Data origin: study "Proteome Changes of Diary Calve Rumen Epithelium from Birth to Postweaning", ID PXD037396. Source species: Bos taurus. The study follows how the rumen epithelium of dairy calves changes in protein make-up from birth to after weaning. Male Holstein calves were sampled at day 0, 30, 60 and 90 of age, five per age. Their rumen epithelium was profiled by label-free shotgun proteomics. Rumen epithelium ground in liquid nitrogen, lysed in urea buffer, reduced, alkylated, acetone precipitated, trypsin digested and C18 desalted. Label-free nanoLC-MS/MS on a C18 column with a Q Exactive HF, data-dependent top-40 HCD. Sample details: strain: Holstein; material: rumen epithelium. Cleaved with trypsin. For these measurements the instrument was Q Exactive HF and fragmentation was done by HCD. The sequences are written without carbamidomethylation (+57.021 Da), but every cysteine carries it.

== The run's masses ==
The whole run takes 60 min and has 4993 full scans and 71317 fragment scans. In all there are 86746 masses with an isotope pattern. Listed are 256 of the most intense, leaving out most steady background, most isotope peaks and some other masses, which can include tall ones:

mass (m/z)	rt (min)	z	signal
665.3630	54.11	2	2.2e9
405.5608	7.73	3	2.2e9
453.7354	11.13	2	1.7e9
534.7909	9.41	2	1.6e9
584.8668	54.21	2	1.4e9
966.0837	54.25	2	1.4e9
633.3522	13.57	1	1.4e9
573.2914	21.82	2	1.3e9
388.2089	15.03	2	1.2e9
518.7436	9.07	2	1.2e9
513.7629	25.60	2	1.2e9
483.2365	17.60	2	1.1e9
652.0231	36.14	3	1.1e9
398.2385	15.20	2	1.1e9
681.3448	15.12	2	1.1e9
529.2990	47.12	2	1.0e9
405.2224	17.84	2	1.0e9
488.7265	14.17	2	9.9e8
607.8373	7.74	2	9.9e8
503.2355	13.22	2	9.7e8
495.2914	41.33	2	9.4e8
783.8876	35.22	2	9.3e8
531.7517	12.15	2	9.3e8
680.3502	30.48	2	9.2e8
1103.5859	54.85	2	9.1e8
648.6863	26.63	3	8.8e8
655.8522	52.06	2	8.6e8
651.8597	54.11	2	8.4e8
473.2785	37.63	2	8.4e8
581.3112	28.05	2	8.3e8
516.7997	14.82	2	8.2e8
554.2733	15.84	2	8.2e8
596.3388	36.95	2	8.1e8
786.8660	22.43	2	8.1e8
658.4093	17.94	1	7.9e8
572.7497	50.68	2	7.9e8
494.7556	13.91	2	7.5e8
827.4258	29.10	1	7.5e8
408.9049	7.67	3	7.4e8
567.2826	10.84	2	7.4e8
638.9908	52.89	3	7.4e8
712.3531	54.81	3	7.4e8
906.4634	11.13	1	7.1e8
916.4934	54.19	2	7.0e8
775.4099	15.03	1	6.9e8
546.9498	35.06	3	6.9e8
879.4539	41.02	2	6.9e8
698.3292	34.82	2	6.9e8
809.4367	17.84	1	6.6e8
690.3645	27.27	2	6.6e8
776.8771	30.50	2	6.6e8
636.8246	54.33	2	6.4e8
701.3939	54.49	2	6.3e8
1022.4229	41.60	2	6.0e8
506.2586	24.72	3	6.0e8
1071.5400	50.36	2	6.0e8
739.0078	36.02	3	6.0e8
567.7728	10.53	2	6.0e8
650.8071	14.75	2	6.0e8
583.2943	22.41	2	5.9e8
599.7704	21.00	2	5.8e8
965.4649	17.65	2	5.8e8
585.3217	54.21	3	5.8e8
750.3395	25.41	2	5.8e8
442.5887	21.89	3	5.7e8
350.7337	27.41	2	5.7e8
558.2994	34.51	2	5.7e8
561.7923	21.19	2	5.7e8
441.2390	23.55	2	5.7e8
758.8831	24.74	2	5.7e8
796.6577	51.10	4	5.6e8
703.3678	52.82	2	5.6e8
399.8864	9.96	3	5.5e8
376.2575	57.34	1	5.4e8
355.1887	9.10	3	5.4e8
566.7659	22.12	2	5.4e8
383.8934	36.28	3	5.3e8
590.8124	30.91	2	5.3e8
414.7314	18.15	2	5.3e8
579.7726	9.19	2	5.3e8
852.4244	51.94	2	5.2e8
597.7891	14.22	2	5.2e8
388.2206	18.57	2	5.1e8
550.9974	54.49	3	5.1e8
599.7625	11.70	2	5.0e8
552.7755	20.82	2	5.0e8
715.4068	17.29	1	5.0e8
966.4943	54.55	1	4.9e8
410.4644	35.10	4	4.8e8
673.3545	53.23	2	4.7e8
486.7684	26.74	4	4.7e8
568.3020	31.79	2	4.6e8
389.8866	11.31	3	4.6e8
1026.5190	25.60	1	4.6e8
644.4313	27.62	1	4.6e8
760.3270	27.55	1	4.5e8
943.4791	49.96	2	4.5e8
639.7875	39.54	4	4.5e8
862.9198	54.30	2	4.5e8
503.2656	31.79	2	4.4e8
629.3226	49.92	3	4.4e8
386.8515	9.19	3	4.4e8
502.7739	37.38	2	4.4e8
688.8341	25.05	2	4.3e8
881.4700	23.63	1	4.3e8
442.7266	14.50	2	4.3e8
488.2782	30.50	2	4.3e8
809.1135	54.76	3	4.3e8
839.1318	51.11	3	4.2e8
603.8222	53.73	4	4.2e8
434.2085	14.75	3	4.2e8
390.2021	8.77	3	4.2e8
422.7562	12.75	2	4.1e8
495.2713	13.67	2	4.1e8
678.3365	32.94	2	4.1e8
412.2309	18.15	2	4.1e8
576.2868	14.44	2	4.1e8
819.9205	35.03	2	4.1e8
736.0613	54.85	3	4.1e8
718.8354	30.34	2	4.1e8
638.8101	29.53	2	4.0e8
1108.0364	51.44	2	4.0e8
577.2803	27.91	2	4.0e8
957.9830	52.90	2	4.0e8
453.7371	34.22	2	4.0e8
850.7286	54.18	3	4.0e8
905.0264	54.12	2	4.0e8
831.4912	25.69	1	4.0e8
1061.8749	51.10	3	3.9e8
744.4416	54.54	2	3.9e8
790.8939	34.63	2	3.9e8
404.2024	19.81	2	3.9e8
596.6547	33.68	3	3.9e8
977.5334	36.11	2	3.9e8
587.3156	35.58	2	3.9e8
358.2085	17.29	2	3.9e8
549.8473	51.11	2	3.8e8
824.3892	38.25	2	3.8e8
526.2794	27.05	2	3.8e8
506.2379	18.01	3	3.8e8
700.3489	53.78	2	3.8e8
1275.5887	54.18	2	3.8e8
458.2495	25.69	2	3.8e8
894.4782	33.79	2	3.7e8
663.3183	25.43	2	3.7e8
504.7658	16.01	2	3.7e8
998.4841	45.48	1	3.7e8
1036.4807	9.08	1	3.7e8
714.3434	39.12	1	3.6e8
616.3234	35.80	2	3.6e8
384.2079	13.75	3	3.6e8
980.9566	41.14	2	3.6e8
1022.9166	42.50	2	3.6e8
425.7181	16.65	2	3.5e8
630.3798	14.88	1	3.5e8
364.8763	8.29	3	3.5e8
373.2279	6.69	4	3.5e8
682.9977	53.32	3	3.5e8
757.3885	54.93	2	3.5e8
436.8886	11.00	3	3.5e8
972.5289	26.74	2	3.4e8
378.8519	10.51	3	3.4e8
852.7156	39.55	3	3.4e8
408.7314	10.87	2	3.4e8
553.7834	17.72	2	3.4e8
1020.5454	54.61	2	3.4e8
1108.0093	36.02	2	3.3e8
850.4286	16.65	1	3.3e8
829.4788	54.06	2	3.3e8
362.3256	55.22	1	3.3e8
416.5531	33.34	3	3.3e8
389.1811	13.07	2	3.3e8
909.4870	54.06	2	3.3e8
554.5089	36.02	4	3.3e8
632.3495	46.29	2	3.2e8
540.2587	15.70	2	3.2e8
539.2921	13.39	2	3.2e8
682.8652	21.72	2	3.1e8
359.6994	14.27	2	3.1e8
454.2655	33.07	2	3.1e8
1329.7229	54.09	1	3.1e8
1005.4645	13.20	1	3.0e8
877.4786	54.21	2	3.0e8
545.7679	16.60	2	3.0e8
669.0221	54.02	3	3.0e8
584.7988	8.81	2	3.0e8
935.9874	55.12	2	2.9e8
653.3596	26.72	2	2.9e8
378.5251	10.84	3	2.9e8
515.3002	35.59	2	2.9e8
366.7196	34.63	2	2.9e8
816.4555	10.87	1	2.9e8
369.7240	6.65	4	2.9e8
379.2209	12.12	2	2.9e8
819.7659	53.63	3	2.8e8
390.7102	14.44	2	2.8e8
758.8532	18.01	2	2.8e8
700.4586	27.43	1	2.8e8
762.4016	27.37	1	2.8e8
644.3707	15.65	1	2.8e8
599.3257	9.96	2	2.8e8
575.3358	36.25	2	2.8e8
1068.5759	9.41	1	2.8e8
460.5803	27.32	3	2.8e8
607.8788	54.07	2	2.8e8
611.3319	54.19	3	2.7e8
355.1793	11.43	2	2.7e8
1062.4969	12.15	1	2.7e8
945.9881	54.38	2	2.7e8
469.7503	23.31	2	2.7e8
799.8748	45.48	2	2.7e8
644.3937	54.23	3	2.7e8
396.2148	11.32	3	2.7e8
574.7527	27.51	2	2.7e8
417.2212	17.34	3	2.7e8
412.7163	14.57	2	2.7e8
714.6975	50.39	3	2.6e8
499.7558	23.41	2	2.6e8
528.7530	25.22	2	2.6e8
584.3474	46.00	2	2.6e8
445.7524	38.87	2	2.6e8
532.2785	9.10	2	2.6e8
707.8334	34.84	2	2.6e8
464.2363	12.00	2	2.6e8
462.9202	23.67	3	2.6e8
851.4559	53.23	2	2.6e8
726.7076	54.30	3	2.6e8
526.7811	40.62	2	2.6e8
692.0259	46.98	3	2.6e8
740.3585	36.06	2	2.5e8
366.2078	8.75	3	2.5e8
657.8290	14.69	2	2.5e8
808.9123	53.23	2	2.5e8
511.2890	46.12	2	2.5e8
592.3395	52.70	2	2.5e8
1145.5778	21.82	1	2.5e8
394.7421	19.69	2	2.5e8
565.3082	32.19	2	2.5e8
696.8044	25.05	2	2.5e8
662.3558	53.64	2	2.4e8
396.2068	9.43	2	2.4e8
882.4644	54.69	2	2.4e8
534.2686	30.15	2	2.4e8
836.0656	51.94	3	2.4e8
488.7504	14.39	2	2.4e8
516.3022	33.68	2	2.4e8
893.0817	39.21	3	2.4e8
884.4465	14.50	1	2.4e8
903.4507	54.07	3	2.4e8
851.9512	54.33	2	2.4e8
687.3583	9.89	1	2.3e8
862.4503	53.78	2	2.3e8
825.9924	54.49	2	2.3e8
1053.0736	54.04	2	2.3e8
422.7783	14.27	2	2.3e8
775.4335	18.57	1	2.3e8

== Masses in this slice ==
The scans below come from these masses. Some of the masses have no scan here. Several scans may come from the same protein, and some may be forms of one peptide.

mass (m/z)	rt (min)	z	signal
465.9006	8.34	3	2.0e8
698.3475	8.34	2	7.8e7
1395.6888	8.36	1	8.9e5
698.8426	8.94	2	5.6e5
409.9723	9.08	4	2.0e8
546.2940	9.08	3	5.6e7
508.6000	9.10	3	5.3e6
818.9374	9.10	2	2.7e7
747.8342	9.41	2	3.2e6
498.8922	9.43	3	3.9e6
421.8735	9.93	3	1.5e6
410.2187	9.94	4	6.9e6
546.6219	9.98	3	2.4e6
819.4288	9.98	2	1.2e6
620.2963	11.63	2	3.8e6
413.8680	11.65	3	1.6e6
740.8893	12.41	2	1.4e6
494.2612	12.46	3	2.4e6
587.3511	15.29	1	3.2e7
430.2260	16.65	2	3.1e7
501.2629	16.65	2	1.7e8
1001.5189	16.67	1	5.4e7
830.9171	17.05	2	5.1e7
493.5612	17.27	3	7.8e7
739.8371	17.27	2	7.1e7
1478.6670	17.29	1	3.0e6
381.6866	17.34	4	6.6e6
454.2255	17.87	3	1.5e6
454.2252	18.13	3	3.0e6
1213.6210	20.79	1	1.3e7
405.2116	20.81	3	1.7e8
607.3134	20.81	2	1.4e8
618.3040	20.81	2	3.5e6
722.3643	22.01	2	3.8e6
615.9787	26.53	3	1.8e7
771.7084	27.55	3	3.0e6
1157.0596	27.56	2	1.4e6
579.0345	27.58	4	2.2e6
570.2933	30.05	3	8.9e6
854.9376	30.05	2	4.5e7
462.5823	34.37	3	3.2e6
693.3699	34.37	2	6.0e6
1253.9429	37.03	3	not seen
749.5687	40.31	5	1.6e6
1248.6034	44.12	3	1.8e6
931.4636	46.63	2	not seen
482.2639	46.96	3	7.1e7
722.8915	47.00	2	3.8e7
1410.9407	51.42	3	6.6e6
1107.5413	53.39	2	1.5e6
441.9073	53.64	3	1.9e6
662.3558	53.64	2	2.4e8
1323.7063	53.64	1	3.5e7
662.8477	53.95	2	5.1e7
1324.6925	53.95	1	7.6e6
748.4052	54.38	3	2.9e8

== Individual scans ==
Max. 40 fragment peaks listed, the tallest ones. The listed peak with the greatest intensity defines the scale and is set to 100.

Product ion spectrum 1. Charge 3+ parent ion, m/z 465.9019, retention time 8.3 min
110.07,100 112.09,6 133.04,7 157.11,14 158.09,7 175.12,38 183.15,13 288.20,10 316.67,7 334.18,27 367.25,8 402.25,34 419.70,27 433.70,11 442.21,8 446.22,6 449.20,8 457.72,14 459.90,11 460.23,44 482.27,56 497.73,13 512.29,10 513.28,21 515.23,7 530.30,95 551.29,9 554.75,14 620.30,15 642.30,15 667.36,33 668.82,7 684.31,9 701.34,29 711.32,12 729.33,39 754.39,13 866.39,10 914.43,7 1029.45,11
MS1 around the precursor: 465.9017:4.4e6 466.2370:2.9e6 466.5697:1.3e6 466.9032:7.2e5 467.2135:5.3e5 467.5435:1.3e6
Fragment ions:
- y1, 175.12
- y2, 288.20
- y3, 402.25
- y4, 530.30
- y5, 667.36
- y5^2+, 334.18
- y6, 754.39
- y7, 914.43
- y7^2+, 457.72
- y8, 1029.45
- y8^2+, 515.23
- y10^2+, 620.30
- b3, 367.25
- b4, 482.27
- b5, 642.30
- b6, 729.33
- b7, 866.39
- b7^2+, 433.70
- b8^2+, 497.73
- b9^2+, 554.75
- y1-H2O, 157.11
- y1-NH3, 158.09
- y4-H2O, 512.29
- y4-NH3, 513.28
- y7-NH3^2+, 449.20
- b6-H2O, 711.32
- a6, 701.34
- precursor-H2O^3+, 459.90
- precursor-NH3^3+, 460.23
- imm. H, 110.07
- imm. R-NH3, 112.09
- imm. C(cam), 133.04
Matches:
  RPIDCSHQNLR, 99%
From: Alpha-2-macroglobulin like 1 (A2ML1, F1MB32)

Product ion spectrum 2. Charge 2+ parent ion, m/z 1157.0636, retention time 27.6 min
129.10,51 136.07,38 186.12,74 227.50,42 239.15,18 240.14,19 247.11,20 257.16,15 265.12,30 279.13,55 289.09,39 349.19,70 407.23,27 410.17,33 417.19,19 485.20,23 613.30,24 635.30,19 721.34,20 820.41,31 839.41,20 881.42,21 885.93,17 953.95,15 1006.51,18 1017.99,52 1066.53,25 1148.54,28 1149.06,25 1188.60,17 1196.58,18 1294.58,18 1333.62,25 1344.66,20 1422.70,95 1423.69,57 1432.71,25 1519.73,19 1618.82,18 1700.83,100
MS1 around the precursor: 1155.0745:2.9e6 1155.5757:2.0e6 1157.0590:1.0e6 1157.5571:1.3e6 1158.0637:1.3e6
Fragment ions:
- y2, 279.13
- y3, 407.23
- y7, 881.42
- y10, 1188.60
- y12, 1344.66
- y15, 1700.83
- b2, 265.12
- b4, 485.20
- b5, 613.30
- b11, 1196.58
- b12, 1333.62
- b13, 1432.71
- b14, 1519.73
- b15, 1618.82
- b17^2+, 953.95
- b18^2+, 1017.99
- b19^2+, 1066.53
- b2-H2O, 247.11
- b3-H2O, 410.17
- precursor-NH3^2+, 1148.54
- internal GK, 186.12
- internal QK, 257.16
- internal CQ, 289.09
- internal YGK, 349.19
- internal CQK, 417.19
- imm. Y, 136.07
Matches:
  YTYGKPMQGVAHVSVCQKPY, 99%
From: Alpha-2-macroglobulin like 1 (A2ML1, F1MB32)

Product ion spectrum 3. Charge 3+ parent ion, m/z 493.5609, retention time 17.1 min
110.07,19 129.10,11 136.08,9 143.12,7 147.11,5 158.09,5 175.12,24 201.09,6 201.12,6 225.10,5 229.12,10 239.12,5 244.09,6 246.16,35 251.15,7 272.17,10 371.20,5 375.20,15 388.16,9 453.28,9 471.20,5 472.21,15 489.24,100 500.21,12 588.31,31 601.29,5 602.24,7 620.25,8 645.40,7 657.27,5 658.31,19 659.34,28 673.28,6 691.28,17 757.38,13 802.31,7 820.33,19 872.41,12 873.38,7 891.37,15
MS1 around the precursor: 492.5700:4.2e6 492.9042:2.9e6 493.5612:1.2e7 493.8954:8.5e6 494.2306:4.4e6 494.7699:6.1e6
Fragment ions:
- y1, 175.12
- y2, 246.16
- y3, 375.20
- y4, 489.24
- y5, 588.31
- y6, 659.34
- y12^2+, 658.31
- b3, 388.16
- b5, 620.25
- b6, 691.28
- b7, 820.33
- b8, 891.37
- y1-NH3, 158.09
- y4-NH3, 472.21
- b5-H2O, 602.24
- b6-H2O, 673.28
- b7-H2O, 802.31
- internal AE, 201.09
- internal NE, 244.09
- imm. H, 110.07
- imm. Y, 136.08
Matches:
  YSHTMAEAVNEAR, 99%
From: Alpha-2-macroglobulin like 1 (A2ML1, F1MB32)

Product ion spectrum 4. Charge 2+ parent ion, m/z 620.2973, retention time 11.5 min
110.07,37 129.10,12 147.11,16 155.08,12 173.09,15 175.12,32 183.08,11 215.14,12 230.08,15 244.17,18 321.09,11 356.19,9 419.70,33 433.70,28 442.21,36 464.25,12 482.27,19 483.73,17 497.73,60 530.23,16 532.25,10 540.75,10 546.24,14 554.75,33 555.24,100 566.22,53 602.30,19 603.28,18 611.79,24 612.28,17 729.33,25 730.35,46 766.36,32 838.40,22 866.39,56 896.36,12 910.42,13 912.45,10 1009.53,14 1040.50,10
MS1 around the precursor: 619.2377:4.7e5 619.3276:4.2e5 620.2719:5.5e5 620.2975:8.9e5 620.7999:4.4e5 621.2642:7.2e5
Compared with scan 1, the neutral mass is about 156.10 Da lighter. Recurring here: that scan's b4, b6, b7, b7^2+, b8^2+ and b9^2+.
Fragment ions:
- b4, 482.27
- b6, 729.33
- b7, 866.39
- b7^2+, 433.70
- b8^2+, 497.73
- b9^2+, 554.75
- y3-H2O, 356.19
- b9-NH3^2+, 546.24
- a7, 838.40
- imm. H, 110.07
Matches:
  RPIDCSHQNL, 98%
From: Alpha-2-macroglobulin like 1 (A2ML1, F1MB32)

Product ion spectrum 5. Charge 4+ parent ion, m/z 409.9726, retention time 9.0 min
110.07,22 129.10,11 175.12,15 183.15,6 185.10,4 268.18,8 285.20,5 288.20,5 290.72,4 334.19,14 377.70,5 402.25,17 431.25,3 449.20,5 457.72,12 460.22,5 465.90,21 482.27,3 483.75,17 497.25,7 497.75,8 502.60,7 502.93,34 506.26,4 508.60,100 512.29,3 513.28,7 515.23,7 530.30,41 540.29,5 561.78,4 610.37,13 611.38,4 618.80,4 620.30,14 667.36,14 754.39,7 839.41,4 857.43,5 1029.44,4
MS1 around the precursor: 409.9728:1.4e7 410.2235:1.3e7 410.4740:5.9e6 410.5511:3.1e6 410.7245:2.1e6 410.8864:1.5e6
Compared with scan 1, this peptide measures about 241.18 Da heavier. Shared peaks include scan 1's y4, y5, y5^2+, y6, y7^2+, y8, y8^2+ and y10^2+.
Fragment ions:
- y1, 175.12
- y2, 288.20
- y3, 402.25
- y4, 530.30
- y5, 667.36
- y5^2+, 334.19
- y6, 754.39
- y6^2+, 377.70
- y7^2+, 457.72
- y8, 1029.44
- y8^2+, 515.23
- y10^2+, 620.30
- y11^3+, 465.90
- y12^3+, 508.60
- y4-H2O, 512.29
- y4-NH3, 513.28
- y7-NH3^2+, 449.20
- internal KR, 285.20
- imm. H, 110.07
Matches:
  IKRPIDCSHQNLR, 99%
From: Alpha-2-macroglobulin like 1 (A2ML1, F1MB32)

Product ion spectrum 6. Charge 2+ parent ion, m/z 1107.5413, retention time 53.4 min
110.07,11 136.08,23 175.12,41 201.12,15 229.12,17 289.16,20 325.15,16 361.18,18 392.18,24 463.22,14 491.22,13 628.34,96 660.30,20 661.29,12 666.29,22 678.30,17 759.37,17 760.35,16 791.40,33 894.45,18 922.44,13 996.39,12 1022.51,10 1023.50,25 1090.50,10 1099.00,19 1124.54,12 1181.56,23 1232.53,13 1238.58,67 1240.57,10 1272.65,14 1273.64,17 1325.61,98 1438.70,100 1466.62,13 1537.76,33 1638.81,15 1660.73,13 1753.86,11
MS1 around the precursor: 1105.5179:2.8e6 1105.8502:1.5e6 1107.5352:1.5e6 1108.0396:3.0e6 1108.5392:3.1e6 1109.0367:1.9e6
Fragment ions:
- y1, 175.12
- y7, 894.45
- y10, 1272.65
- b5, 666.29
- a2, 325.15
- imm. H, 110.07
- imm. Y, 136.08
- y10 isotope, 1273.64
Matches:
  (+26.02)-YYQNAYLHLQPFYNPTR, 35%
From: Alpha-2-macroglobulin like 1 (A2ML1, F1MB32), if the peptide is right

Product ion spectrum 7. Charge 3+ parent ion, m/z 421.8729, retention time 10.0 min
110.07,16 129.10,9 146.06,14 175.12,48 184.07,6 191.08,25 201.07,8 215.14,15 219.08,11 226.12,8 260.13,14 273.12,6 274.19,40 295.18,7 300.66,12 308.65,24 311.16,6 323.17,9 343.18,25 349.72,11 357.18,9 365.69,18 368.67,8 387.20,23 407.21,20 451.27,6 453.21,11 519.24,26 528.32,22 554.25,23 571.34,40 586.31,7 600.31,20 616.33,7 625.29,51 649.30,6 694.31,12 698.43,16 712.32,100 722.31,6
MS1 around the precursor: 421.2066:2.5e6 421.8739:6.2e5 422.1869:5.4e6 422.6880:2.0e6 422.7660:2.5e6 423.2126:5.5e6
Fragment ions:
- y1, 175.12
- y3, 387.20
- y2-NH3, 273.12
- imm. H, 110.07
Matches:
  DPEREHLPDR, 30%
From: Alpha-2-macroglobulin like 1 (A2ML1, F1MB32), if the peptide is right

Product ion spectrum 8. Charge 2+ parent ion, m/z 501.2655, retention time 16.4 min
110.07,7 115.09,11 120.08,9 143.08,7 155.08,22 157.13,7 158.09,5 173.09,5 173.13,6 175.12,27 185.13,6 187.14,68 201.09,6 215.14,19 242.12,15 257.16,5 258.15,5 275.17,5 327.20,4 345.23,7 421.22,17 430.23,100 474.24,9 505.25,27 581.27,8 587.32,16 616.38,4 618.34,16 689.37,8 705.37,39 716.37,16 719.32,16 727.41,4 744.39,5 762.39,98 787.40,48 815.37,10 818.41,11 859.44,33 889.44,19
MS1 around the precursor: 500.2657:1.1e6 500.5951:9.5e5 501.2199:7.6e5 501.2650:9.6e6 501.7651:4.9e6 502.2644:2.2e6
Fragment ions:
- y1, 175.12
- y3, 345.23
- y4, 505.25
- y5, 618.34
- y6, 705.37
- y7, 762.39
- y8, 859.44
- y8^2+, 430.23
- b2, 143.08
- y1-NH3, 158.09
- y2-NH3, 257.16
- y8-H2O^2+, 421.22
- a2, 115.09
- internal PG, 155.08
- internal GSL, 258.15
Matches:
  AAPGSLCAVR, 99%
From: Alpha-2-macroglobulin like 1 (A2ML1, F1MB32)

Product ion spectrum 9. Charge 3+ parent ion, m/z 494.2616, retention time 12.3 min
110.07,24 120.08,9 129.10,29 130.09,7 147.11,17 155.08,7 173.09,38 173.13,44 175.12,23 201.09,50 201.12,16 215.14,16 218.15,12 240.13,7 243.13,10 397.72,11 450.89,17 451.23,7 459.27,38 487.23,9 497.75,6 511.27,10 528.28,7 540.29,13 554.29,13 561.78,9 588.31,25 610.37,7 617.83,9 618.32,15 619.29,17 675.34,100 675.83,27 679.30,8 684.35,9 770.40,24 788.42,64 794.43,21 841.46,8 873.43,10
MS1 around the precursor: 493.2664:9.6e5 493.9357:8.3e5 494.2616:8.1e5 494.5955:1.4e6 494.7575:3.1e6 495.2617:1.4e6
Relative to scan 4, this peptide measures about 241.18 Da heavier. Moved by the same mass, divided by the ion's charge: that scan's b7^2+ to 554.29 (b9^2+ here), b8^2+ to 618.32 (b10^2+ here), b9^2+ to 675.34 (b11^2+ here).
Fragment ions:
- y11^2+, 684.35
- b9^2+, 554.29
- b10^2+, 618.32
- b11^2+, 675.34
- y11-NH3^2+, 675.83
- imm. H, 110.07
Matches:
  IKRPIDCSHQNL, 85%
From: Alpha-2-macroglobulin like 1 (A2ML1, F1MB32)

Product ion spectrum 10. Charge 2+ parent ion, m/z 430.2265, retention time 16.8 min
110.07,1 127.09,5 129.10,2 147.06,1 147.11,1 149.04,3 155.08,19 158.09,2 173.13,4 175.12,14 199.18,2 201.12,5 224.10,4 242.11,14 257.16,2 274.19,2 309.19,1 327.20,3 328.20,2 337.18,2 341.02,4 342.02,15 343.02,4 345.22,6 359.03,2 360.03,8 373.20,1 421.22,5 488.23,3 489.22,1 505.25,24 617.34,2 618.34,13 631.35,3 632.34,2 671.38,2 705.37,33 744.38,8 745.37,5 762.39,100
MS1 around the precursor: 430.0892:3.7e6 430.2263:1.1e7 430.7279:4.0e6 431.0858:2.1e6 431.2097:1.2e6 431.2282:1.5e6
Against scan 8, the neutral mass is about 142.08 Da lighter. The two peak together, so the shorter may have broken off the longer in the ion source. Recurring here: scan 8's y1, y3, y4, y5, y6 and y7.
Fragment ions:
- y1, 175.12
- y2, 274.19
- y3, 345.22
- y4, 505.25
- y5, 618.34
- y6, 705.37
- y7, 762.39
- b2, 155.08
- b3, 242.11
- y1-NH3, 158.09
- y2-NH3, 257.16
- y3-NH3, 328.20
- y4-NH3, 488.23
- y7-H2O, 744.38
- y7-NH3, 745.37
- b3-H2O, 224.10
- b4-H2O, 337.18
- a2, 127.09
- precursor-H2O^2+, 421.22
- internal SL-CO, 173.13
- internal SL, 201.12
Matches:
  PGSLCAVR, 99%
From: Alpha-2-macroglobulin like 1 (A2ML1, F1MB32)

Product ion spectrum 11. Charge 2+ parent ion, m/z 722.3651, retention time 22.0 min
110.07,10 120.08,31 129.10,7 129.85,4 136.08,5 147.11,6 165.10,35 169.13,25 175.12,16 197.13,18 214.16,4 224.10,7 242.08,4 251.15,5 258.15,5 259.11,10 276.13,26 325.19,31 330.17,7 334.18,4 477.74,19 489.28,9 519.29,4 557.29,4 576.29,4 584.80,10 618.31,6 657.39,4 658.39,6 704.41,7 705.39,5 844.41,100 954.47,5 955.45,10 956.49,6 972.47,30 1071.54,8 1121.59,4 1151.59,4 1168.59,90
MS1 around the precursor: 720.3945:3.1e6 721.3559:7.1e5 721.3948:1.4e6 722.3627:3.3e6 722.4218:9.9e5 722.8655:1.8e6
Fragment ions:
- y1, 175.12
- y4, 489.28
- y7, 844.41
- y8, 972.47
- y9, 1071.54
- y10, 1168.59
- y10^2+, 584.80
- b2, 276.13
- b8, 955.45
- y8-H2O, 954.47
- y8-H2O^2+, 477.74
- y10-NH3^2+, 576.29
- b2-NH3, 259.11
- internal PV-CO, 169.13
- internal PV, 197.13
- internal QPV, 325.19
- imm. F, 120.08
Matches:
  FQPVQPEESQVR, 99%
From: Alpha-2-macroglobulin like 1 (A2ML1, F1MB32)

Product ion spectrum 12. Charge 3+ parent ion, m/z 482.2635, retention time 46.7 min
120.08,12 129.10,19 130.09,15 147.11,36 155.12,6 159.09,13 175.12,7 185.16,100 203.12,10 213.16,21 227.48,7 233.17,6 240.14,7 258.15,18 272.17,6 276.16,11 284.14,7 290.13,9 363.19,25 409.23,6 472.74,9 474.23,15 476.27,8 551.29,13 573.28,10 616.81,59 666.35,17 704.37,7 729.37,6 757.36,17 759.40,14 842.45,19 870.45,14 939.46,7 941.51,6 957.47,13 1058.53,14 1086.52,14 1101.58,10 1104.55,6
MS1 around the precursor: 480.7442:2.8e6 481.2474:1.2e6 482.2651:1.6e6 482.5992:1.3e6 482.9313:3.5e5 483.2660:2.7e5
Fragment ions:
- y1, 147.11
- y2, 276.16
- y3, 363.19
- y4, 476.27
- y6, 759.40
- y8, 1101.58
- y8^2+, 551.29
- y9^2+, 616.81
- y10^2+, 666.35
- b2, 213.16
- y1-H2O, 129.10
- y1-NH3, 130.09
- y2-H2O, 258.15
- a2, 185.16
- internal PW, 284.14
- internal MWR, 474.23
- imm. W, 159.09
Matches:
  LVMWRPWISEK, 99%
From: Alpha-2-macroglobulin like 1 (A2ML1, F1MB32)

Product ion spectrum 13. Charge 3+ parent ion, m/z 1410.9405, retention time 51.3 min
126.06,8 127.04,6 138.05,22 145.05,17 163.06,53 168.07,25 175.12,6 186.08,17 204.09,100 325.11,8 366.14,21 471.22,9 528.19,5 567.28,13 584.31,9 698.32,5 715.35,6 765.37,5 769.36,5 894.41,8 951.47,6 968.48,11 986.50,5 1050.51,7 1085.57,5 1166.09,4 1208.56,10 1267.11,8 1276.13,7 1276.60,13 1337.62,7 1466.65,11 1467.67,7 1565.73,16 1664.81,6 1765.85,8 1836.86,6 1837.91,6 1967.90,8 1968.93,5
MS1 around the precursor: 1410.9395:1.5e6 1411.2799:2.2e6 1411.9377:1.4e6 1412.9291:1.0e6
Fragment ions: none
Matches: unidentified

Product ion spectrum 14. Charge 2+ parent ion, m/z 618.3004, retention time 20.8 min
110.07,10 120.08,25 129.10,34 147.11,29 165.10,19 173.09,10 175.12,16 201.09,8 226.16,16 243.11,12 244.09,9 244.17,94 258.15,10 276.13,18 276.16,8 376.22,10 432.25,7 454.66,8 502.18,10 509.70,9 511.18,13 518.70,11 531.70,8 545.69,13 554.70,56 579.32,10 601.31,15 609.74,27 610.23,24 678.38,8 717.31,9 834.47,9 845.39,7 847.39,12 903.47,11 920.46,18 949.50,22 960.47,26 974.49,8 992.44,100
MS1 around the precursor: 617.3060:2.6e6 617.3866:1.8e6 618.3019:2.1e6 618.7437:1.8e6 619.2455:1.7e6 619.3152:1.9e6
Fragment ions:
- y1, 147.11
- y2, 244.17
- y7, 847.39
- y8, 960.47
- b2, 276.13
- b8, 992.44
- y1-H2O, 129.10
- y2-H2O, 226.16
- imm. H, 110.07
- imm. F, 120.08
Matches:
  FQLVETHDPK plus a sodium ion in place of a proton (+21.982 Da), site not determined, 40%
From: Alpha-2-macroglobulin like 1 (A2ML1, F1MB32), if the peptide is right

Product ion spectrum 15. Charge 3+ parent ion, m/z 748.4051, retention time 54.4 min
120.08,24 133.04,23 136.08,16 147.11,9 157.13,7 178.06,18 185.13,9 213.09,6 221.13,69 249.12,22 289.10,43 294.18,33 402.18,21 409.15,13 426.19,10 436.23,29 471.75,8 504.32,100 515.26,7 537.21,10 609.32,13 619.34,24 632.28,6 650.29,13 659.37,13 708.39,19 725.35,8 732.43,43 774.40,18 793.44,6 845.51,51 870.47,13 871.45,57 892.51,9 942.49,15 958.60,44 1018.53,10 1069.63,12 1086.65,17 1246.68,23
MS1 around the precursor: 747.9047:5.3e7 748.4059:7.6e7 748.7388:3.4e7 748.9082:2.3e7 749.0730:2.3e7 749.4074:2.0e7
Fragment ions:
- y1, 147.11
- y7, 659.37
- y8, 774.40
- y9, 871.45
- y9^2+, 436.23
- y10, 1018.53
- b2, 185.13
- b8, 793.44
- b9, 892.51
- a2, 157.13
- internal PDPSLV, 609.32
- imm. F, 120.08
- imm. Y, 136.08
Matches:
  LAPDPSLVVYAVFPN(+0.98)GGVIADK, 90%
From: Alpha-2-macroglobulin like 1 (A2ML1, F1MB32)

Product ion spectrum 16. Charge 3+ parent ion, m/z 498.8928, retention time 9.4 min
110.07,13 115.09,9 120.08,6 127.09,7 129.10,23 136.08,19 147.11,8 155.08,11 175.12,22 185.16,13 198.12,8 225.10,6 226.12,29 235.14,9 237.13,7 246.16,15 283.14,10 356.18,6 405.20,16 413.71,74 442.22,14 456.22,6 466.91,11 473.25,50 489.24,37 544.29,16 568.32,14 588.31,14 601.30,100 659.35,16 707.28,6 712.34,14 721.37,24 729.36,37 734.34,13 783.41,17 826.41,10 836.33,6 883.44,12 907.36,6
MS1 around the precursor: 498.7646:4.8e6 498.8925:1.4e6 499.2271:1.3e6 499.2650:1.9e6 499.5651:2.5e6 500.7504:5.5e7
Against scan 3, this peptide measures about 16.00 Da heavier. Recurring here: that scan's y1, y2, y4, y5 and y6. Shifted by that mass: scan 3's b6 to 707.28, b7 to 836.33, b8 to 907.36.
Fragment ions:
- y1, 175.12
- y2, 246.16
- y4, 489.24
- y5, 588.31
- y6, 659.35
- b6, 707.28
- b7, 836.33
- b8, 907.36
- imm. H, 110.07
- imm. Y, 136.08
Matches:
  YSHTM(+15.99)AEAVNEAR, 98%
From: Alpha-2-macroglobulin like 1 (A2ML1, F1MB32)

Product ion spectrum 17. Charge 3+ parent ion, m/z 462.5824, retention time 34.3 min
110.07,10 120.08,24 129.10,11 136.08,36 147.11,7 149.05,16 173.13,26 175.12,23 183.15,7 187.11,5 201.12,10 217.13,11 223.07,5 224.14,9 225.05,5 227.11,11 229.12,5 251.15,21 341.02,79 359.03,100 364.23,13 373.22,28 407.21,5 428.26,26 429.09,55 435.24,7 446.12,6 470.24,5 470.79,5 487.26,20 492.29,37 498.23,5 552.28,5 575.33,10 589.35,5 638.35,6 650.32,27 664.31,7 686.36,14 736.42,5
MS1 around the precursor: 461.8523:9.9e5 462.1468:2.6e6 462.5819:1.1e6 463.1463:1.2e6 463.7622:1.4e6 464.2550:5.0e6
Fragment ions:
- y1, 175.12
- y3, 373.22
- y3^2+, 187.11
- y4, 487.26
- y5, 650.32
- b2, 251.15
- b3, 364.23
- b4, 492.29
- b5, 589.35
- b6, 736.42
- y4-NH3, 470.24
- imm. H, 110.07
- imm. F, 120.08
- imm. Y, 136.08
Matches:
  LHLQPFYNPTR, 99%
From: Alpha-2-macroglobulin like 1 (A2ML1, F1MB32)

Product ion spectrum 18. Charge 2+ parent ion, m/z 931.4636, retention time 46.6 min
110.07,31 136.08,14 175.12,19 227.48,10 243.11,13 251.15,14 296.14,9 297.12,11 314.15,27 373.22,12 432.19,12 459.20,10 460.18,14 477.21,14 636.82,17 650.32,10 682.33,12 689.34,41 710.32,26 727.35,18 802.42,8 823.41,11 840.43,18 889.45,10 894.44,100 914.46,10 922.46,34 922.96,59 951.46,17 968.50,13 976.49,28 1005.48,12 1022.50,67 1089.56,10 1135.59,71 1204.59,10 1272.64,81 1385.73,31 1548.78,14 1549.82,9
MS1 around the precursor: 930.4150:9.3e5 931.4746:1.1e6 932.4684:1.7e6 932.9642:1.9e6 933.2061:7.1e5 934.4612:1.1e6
Against scan 17, the neutral mass is about 476.19 Da heavier. Shared peaks include scan 17's y1, y3 and y5. Shifted by that mass: scan 17's b2 to 727.35 (b6 here), b3 to 840.43 (b7 here), b4 to 968.50 (b8 here).
Fragment ions:
- y1, 175.12
- y3, 373.22
- y5, 650.32
- y7, 894.44
- y8, 1022.50
- y9, 1135.59
- y10, 1272.64
- y10^2+, 636.82
- y11, 1385.73
- y12, 1548.78
- b2, 243.11
- b3, 314.15
- b4, 477.21
- b6, 727.35
- b7, 840.43
- b8, 968.50
- y8-NH3, 1005.48
- b3-H2O, 296.14
- b3-NH3, 297.12
- b4-H2O, 459.20
- b4-NH3, 460.18
- b6-NH3, 710.32
- b7-NH3, 823.41
- b8-NH3, 951.46
- precursor-H2O^2+, 922.46
- precursor-NH3^2+, 922.96
- internal LH, 251.15
- imm. H, 110.07
- imm. Y, 136.08
Matches:
  QNAYLHLQPFYNPTR, 99%
From: Alpha-2-macroglobulin like 1 (A2ML1, F1MB32)

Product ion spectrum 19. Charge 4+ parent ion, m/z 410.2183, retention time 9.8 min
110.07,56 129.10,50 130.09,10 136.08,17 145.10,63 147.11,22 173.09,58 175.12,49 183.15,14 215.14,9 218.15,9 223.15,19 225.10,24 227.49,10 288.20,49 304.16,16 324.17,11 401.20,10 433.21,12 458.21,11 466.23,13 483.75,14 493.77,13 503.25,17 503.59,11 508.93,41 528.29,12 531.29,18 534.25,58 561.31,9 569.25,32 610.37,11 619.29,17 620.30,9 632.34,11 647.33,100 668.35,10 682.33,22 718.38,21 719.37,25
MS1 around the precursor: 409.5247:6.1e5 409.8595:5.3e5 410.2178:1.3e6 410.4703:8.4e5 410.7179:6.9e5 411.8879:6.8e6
Against scan 5, this peptide measures about 0.98 Da heavier. Recurring here: that scan's y1 and y2. Shifted by that mass, divided by the ion's charge: that scan's y4 to 531.29, y5 to 668.35, y7^2+ to 458.21, y11^3+ to 466.23, y12^3+ to 508.93.
Fragment ions:
- y1, 175.12
- y2, 288.20
- y4, 531.29
- y5, 668.35
- y7^2+, 458.21
- y11^3+, 466.23
- y12^3+, 508.93
- imm. H, 110.07
Matches:
  IKRPIDCSHQN(+0.98)LR, 95%
From: Alpha-2-macroglobulin like 1 (A2ML1, F1MB32)

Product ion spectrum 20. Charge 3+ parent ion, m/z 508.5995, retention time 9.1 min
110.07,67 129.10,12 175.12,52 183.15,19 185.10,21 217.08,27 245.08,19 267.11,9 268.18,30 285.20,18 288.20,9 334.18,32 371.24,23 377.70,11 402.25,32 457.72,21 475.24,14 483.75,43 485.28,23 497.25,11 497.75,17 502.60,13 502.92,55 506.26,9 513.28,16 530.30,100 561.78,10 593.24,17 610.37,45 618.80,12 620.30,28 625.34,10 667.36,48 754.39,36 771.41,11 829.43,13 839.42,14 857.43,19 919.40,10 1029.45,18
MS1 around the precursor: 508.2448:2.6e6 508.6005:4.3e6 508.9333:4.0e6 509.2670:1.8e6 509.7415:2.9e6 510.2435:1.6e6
Relative to scan 5, the neutral mass is about 113.08 Da lighter. The two peak together, so the shorter may have broken off the longer in the ion source. Shared peaks include scan 5's y4, y5, y5^2+, y6, y6^2+, y7^2+, y8 and y10^2+.
Fragment ions:
- y1, 175.12
- y2, 288.20
- y3, 402.25
- y4, 530.30
- y5, 667.36
- y5^2+, 334.18
- y6, 754.39
- y6^2+, 377.70
- y7^2+, 457.72
- y8, 1029.45
- y10^2+, 620.30
- b2, 285.20
- b5, 610.37
- b7, 857.43
- b8^2+, 497.75
- b9^2+, 561.78
- b10^2+, 618.80
- y4-NH3, 513.28
- b2-NH3, 268.18
- b7-H2O, 839.42
- a7, 829.43
- precursor-H2O^3+, 502.60
- precursor-NH3^3+, 502.92
- imm. H, 110.07
Matches:
  KRPIDCSHQNLR, 99%
From: Alpha-2-macroglobulin like 1 (A2ML1, F1MB32)

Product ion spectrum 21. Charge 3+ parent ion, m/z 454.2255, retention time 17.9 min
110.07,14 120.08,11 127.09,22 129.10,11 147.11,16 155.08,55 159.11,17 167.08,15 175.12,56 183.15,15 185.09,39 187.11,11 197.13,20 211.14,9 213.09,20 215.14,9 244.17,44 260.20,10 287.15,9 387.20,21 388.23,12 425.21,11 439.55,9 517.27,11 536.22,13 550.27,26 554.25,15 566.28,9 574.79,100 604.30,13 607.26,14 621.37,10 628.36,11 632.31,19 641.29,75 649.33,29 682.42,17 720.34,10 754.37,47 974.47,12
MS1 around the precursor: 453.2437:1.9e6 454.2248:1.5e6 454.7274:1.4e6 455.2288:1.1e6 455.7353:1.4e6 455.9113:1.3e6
Fragment ions:
- y1, 175.12
- y3, 387.20
- y9^2+, 574.79
- y10^2+, 632.31
- b2, 213.09
- b8, 974.47
- y9-NH3^2+, 566.28
- a2, 185.09
- imm. H, 110.07
Matches:
  PDPEREHLPDR, 65%
From: Alpha-2-macroglobulin like 1 (A2ML1, F1MB32), if the peptide is right

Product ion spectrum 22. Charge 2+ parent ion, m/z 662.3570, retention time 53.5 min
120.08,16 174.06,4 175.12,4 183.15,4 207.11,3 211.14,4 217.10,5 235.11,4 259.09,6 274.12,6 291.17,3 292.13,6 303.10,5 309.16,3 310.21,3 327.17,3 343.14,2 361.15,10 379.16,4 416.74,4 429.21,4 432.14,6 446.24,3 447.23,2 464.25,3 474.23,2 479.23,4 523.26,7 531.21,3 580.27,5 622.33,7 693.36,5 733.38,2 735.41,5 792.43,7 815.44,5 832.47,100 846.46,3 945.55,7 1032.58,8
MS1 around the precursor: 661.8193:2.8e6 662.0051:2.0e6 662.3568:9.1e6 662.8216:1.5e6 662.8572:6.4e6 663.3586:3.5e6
Fragment ions:
- y1, 175.12
- y4, 523.26
- y5, 622.33
- y6, 735.41
- y7, 832.47
- y7^2+, 416.74
- y8, 945.55
- y9, 1032.58
- b3, 292.13
- b4, 379.16
- y7-NH3, 815.44
- b3-H2O, 274.12
- b4-H2O, 361.15
- b5-H2O, 474.23
- internal LP-CO, 183.15
- internal SF-CO, 207.11
- internal LP, 211.14
- internal SF-H2O, 217.10
- internal SF, 235.11
- internal PLV, 310.21
- imm. F, 120.08
Matches:
  GSFSLPLVFNSR, 99%
From: Alpha-2-macroglobulin like 1 (A2ML1, F1MB32)

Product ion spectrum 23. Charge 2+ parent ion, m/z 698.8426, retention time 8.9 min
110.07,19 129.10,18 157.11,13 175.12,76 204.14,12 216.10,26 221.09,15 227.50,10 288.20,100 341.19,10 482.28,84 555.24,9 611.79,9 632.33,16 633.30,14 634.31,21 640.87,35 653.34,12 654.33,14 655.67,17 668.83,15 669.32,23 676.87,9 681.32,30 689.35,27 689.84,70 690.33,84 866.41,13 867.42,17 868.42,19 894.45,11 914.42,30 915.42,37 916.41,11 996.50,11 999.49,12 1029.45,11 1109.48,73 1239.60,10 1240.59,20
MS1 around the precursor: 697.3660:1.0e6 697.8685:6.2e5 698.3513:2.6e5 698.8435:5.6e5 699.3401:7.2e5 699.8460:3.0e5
Compared with scan 1, this peptide measures about 0.99 Da heavier. Recurring here: that scan's b4, b7, y1 and y2. Shifted by that mass, divided by the ion's charge: that scan's b9^2+ to 555.24, y7 to 915.42.
Fragment ions:
- y1, 175.12
- y2, 288.20
- y7, 915.42
- y10, 1240.59
- b4, 482.28
- b7, 866.41
- b9, 1109.48
- b9^2+, 555.24
- b10^2+, 611.79
- y1-H2O, 157.11
- precursor-H2O^2+, 689.84
- precursor-NH3^2+, 690.33
- imm. H, 110.07
Matches:
  RPIDCSHQN(+0.98)LR, 98%
From: Alpha-2-macroglobulin like 1 (A2ML1, F1MB32)

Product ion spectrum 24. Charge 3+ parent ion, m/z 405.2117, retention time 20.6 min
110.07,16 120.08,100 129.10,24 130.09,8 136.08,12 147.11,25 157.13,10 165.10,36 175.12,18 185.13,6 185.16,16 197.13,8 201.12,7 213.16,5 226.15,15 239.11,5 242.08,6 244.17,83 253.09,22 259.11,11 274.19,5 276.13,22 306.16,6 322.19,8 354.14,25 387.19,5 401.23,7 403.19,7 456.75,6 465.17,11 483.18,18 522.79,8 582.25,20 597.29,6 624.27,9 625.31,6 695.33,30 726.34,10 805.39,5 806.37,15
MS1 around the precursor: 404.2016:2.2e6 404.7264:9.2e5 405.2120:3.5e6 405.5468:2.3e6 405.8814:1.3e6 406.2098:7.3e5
Fragment ions:
- y1, 147.11
- y2, 244.17
- y5, 597.29
- y6, 726.34
- b2, 276.13
- y1-H2O, 129.10
- y1-NH3, 130.09
- y2-H2O, 226.15
- b2-NH3, 259.11
- internal LV-CO, 185.16
- internal LV, 213.16
- internal TH, 239.11
- internal HD, 253.09
- internal THD, 354.14
- internal ETHD, 483.18
- imm. H, 110.07
- imm. F, 120.08
Matches:
  FQLVETHDPK, 99%
From: Alpha-2-macroglobulin like 1 (A2ML1, F1MB32)

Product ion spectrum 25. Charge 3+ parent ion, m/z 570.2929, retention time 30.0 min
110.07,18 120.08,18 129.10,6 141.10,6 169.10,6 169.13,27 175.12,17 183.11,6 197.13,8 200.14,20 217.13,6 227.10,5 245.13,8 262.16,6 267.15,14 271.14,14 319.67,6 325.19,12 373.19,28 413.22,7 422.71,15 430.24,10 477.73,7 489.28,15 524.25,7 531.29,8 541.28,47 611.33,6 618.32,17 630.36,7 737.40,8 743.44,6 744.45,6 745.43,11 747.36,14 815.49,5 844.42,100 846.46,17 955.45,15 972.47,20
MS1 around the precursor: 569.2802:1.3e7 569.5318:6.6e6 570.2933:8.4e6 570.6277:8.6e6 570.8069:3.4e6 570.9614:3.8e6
Compared with scan 11, this peptide measures about 265.14 Da heavier. Shared peaks include scan 11's y1, y4, y7 and y8. Moved by the same mass: that scan's b2 to 541.28 (b5 here).
Fragment ions:
- y1, 175.12
- y4, 489.28
- y5, 618.32
- y6, 747.36
- y7, 844.42
- y7^2+, 422.71
- y8, 972.47
- b2, 169.10
- b4, 413.22
- b5, 541.28
- b7, 737.40
- y8-NH3, 955.45
- y8-H2O^2+, 477.73
- b5-NH3, 524.25
- a2, 141.10
- internal PV-CO, 169.13
- internal PV, 197.13
- internal PF-CO, 217.13
- internal PE, 227.10
- internal PF, 245.13
- internal QPV, 325.19
- internal PFQ, 373.19
- imm. F, 120.08
Matches:
  PAPFQPVQPEESQVR, 99%
From: Alpha-2-macroglobulin like 1 (A2ML1, F1MB32)

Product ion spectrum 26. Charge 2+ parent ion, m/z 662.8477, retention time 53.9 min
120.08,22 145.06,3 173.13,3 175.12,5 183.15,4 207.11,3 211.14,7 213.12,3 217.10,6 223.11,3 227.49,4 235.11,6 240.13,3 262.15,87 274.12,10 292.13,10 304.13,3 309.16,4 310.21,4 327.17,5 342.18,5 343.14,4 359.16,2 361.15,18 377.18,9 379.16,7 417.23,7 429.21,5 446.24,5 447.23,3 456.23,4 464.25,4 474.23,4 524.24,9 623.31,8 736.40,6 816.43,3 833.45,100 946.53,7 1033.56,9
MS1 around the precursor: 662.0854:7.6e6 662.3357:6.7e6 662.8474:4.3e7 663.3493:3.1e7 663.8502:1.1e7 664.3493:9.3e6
Against scan 22, the neutral mass is about 0.98 Da heavier. The peaks in common include that scan's b3, b4 and y1. Moved by the same mass, divided by the ion's charge: that scan's y4 to 524.24, y5 to 623.31, y6 to 736.40, y7 to 833.45, y7^2+ to 417.23.
Fragment ions:
- y1, 175.12
- y2, 262.15
- y3, 377.18
- y4, 524.24
- y5, 623.31
- y6, 736.40
- y7, 833.45
- y7^2+, 417.23
- y8, 946.53
- y9, 1033.56
- b2, 145.06
- b3, 292.13
- b4, 379.16
- y3-H2O, 359.16
- y7-NH3, 816.43
- b3-H2O, 274.12
- b4-H2O, 361.15
- b5-H2O, 474.23
- internal LP-CO, 183.15
- internal SF-CO, 207.11
- internal LP, 211.14
- internal SF-H2O, 217.10
- internal SF, 235.11
- internal PLV, 310.21
- imm. F, 120.08
Matches:
  GSFSLPLVFN(+0.98)SR, 99%
From: Alpha-2-macroglobulin like 1 (A2ML1, F1MB32)

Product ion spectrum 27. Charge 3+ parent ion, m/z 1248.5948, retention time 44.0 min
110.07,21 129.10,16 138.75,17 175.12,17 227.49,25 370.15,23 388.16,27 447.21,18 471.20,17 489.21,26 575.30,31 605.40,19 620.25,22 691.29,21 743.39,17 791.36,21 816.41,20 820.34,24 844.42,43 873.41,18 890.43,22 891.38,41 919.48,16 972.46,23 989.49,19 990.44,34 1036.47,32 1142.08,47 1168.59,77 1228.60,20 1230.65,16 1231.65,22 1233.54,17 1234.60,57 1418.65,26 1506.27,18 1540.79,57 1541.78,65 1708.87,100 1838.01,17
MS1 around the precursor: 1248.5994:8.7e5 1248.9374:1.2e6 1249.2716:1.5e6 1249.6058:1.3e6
Fragment ions:
- y1, 175.12
- y7, 844.42
- y8, 972.46
- y10, 1168.59
- y13, 1540.79
- y15, 1708.87
- y20^2+, 1142.08
- b3, 388.16
- b4, 489.21
- b5, 620.25
- b6, 691.29
- b7, 820.34
- b8, 891.38
- b9, 990.44
- b11, 1233.54
- b3-H2O, 370.15
- b4-H2O, 471.20
- internal PMAF, 447.21
- internal PMAFK, 575.30
- imm. H, 110.07
Matches:
  YSHTMAEAVNEARPMAFKPAPFQPVQPEESQVR as its M+1 isotope, 60%
  YSHTMAEAVN(+0.98)EARPMAFKPAPFQPVQPEESQVR, 30%
Either deamidation, or the instrument picked a heavier isotope.
From: Alpha-2-macroglobulin like 1 (A2ML1, F1MB32)

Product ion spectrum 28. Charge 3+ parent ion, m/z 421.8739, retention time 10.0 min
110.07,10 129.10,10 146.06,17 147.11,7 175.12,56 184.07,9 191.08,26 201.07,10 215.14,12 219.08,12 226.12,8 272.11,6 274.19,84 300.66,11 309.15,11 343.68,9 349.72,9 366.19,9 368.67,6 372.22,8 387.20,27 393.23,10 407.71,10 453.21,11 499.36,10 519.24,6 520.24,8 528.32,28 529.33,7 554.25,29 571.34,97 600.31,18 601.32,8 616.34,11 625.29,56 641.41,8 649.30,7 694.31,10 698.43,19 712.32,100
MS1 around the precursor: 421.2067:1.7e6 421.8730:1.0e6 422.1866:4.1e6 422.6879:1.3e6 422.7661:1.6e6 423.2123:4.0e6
Fragment ions: none
Matches: no reliable match

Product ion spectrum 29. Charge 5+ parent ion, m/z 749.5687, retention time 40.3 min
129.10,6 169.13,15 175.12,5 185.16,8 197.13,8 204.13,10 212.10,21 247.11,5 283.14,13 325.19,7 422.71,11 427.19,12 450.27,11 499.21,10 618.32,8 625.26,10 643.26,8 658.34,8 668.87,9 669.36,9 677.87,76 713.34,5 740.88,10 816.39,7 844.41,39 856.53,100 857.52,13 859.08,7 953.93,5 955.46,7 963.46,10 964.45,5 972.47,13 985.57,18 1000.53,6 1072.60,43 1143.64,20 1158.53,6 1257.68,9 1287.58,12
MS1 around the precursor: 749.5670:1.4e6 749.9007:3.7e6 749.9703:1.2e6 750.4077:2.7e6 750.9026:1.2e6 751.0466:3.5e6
Fragment ions:
- y1, 175.12
- y5, 618.32
- y7, 844.41
- y7^2+, 422.71
- y8, 972.47
- b17^2+, 953.93
- b22^3+, 816.39
- b23^3+, 859.08
- y8-NH3, 955.46
Matches:
  YSHTMAEAVNEARPMAFKPAPFQPVQPEESQVR as its M+1 isotope, 55%
From: Alpha-2-macroglobulin like 1 (A2ML1, F1MB32), if the peptide is right

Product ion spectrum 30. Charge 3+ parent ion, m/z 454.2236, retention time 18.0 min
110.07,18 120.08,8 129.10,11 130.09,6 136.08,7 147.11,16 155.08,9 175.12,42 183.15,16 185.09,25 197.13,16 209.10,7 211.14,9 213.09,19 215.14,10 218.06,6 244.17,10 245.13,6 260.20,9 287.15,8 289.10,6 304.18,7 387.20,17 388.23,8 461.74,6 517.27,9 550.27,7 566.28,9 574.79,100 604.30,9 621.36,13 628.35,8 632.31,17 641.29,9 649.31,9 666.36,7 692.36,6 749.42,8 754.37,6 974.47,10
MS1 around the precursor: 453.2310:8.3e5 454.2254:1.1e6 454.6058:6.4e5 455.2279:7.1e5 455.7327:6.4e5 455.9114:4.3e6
Fragment ions:
- y1, 175.12
- y3, 387.20
- y7^2+, 461.74
- y9^2+, 574.79
- y10^2+, 632.31
- b2, 213.09
- b8, 974.47
- y8-H2O^2+, 517.27
- y9-NH3^2+, 566.28
- a2, 185.09
- internal LP-CO, 183.15
- internal LP, 211.14
- imm. H, 110.07
Matches:
  PDPEREHLPDR, 99%
From: Alpha-2-macroglobulin like 1 (A2ML1, F1MB32)

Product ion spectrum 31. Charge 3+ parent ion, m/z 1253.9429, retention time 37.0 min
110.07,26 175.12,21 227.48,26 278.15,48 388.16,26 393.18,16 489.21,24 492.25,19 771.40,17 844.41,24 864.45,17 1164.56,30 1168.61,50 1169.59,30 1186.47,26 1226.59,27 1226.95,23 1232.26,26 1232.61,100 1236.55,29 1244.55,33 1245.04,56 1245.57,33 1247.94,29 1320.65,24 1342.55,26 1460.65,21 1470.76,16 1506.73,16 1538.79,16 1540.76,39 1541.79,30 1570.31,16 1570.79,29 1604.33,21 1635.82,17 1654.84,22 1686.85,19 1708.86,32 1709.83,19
Fragment ions:
- y1, 175.12
- y7, 844.41
- y10, 1168.61
- y13, 1540.76
- y15, 1708.86
- y29^2+, 1635.82
- b3, 388.16
- b4, 489.21
- b13, 1460.65
- b27^2+, 1506.73
- precursor-NH3^3+, 1247.94
- imm. H, 110.07
Matches:
  YSHTMAEAVNEARPM(+15.99)AFKPAPFQPVQPEESQVR as its M+1 isotope, 55%
  YSHTMAEAVNEARP(+15.99)MAFKPAPFQPVQPEESQVR as its M+1 isotope, 25%
  YSHTM(+15.99)AEAVNEARPMAFKPAPFQPVQPEESQVR as its M+1 isotope, 10%
Same sequence; the site is what is uncertain.
From: Alpha-2-macroglobulin like 1 (A2ML1, F1MB32)

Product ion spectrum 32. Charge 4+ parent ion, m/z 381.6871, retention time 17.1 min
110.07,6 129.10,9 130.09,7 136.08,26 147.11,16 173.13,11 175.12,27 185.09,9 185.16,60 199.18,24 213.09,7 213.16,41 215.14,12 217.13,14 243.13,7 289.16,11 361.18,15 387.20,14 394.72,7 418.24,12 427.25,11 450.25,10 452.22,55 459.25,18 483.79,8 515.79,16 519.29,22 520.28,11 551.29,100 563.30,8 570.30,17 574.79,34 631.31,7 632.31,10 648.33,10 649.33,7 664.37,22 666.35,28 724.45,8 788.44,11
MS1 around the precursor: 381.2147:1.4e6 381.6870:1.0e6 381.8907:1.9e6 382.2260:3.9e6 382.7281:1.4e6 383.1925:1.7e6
Compared with scan 30, this peptide measures about 163.07 Da heavier. The peaks in common include scan 30's y1, y3, y9^2+ and y10^2+.
Fragment ions:
- y1, 175.12
- y3, 387.20
- y9^2+, 574.79
- y10^2+, 632.31
- imm. H, 110.07
- imm. Y, 136.08
Matches:
  YPDPEREHLPDR, 90%
From: Alpha-2-macroglobulin like 1 (A2ML1, F1MB32)

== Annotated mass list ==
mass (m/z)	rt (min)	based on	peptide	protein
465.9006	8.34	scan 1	RPIDCSHQNLR	A2ML1
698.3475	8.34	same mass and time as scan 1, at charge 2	RPIDCSHQNLR	A2ML1
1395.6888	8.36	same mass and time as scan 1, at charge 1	RPIDCSHQNLR	A2ML1
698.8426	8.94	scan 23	RPIDCSHQN(+0.98)LR	A2ML1
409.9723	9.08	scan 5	IKRPIDCSHQNLR	A2ML1
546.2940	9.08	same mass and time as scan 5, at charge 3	IKRPIDCSHQNLR	A2ML1
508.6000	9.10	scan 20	KRPIDCSHQNLR	A2ML1
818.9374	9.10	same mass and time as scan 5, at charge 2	IKRPIDCSHQNLR	A2ML1
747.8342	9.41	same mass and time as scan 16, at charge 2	YSHTM(+15.99)AEAVNEAR	A2ML1
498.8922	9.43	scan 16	YSHTM(+15.99)AEAVNEAR	A2ML1
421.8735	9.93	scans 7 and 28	DPEREHLPDR (only a guess)	A2ML1, if the peptide is right
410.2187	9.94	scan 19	IKRPIDCSHQN(+0.98)LR	A2ML1
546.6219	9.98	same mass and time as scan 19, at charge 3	IKRPIDCSHQN(+0.98)LR	A2ML1
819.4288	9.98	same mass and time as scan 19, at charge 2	IKRPIDCSHQN(+0.98)LR	A2ML1
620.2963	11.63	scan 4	RPIDCSHQNL	A2ML1
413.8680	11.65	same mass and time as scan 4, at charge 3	RPIDCSHQNL	A2ML1
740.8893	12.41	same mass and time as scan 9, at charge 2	IKRPIDCSHQNL	A2ML1
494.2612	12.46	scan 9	IKRPIDCSHQNL	A2ML1
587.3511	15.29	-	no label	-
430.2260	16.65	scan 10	PGSLCAVR	A2ML1
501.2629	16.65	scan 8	AAPGSLCAVR	A2ML1
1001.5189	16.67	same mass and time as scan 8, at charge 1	AAPGSLCAVR	A2ML1
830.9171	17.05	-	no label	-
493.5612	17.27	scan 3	YSHTMAEAVNEAR	A2ML1
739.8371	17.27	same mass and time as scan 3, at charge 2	YSHTMAEAVNEAR	A2ML1
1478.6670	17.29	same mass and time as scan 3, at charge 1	YSHTMAEAVNEAR	A2ML1
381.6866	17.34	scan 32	YPDPEREHLPDR	A2ML1
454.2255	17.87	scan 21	PDPEREHLPDR (uncertain)	A2ML1, if the peptide is right
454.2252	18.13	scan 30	PDPEREHLPDR	A2ML1
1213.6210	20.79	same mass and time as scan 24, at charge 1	FQLVETHDPK	A2ML1
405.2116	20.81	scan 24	FQLVETHDPK	A2ML1
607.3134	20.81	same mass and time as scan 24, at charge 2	FQLVETHDPK	A2ML1
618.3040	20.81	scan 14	FQLVETHDPK, carrying a sodium ion in place of a proton (+21.982 Da) at an undetermined site (only a guess)	A2ML1, if the peptide is right
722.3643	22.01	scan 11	FQPVQPEESQVR	A2ML1
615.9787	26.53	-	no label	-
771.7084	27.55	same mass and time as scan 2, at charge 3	YTYGKPMQGVAHVSVCQKPY	A2ML1
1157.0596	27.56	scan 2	YTYGKPMQGVAHVSVCQKPY	A2ML1
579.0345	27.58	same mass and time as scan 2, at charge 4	YTYGKPMQGVAHVSVCQKPY	A2ML1
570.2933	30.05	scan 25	PAPFQPVQPEESQVR	A2ML1
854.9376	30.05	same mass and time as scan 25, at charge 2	PAPFQPVQPEESQVR	A2ML1
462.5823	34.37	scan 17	LHLQPFYNPTR	A2ML1
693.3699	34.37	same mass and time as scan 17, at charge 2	LHLQPFYNPTR	A2ML1
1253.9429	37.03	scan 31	YSHTMAEAVNEARPM(+15.99)AFKPAPFQPVQPEESQVR as its M+1 isotope (site uncertain)	A2ML1
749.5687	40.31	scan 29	YSHTMAEAVNEARPMAFKPAPFQPVQPEESQVR as its M+1 isotope (uncertain)	A2ML1, if the peptide is right
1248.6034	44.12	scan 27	YSHTMAEAVNEARPMAFKPAPFQPVQPEESQVR as its M+1 isotope (uncertain)	A2ML1
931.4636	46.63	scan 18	QNAYLHLQPFYNPTR	A2ML1
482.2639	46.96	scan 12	LVMWRPWISEK	A2ML1
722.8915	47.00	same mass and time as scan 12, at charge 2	LVMWRPWISEK	A2ML1
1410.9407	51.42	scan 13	no label	-
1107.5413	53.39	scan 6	(+26.02)-YYQNAYLHLQPFYNPTR (only a guess)	A2ML1, if the peptide is right
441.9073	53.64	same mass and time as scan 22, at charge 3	GSFSLPLVFNSR	A2ML1
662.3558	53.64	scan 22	GSFSLPLVFNSR	A2ML1
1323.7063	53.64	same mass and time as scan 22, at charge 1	GSFSLPLVFNSR	A2ML1
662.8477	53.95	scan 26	GSFSLPLVFN(+0.98)SR	A2ML1
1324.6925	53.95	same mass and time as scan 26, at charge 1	GSFSLPLVFN(+0.98)SR	A2ML1
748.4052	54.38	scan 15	LAPDPSLVVYAVFPN(+0.98)GGVIADK	A2ML1

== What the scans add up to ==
- Scans 1, 2, 3, 4, 5, 8, 9, 10, 11, 12, 15, 16, 17, 18, 19, 20, 22, 23, 24, 25, 26, 27, 30, 31 and 32: 20 peptides of Alpha-2-macroglobulin like 1 (A2ML1, F1MB32). These scans cover residues 246-265, 269-280, 421-430, 437-451, 517-550, 584-593, 659-669 and 689-734 of its 1458 residues. Scans 6, 7, 14, 21 and 29 may belong here too.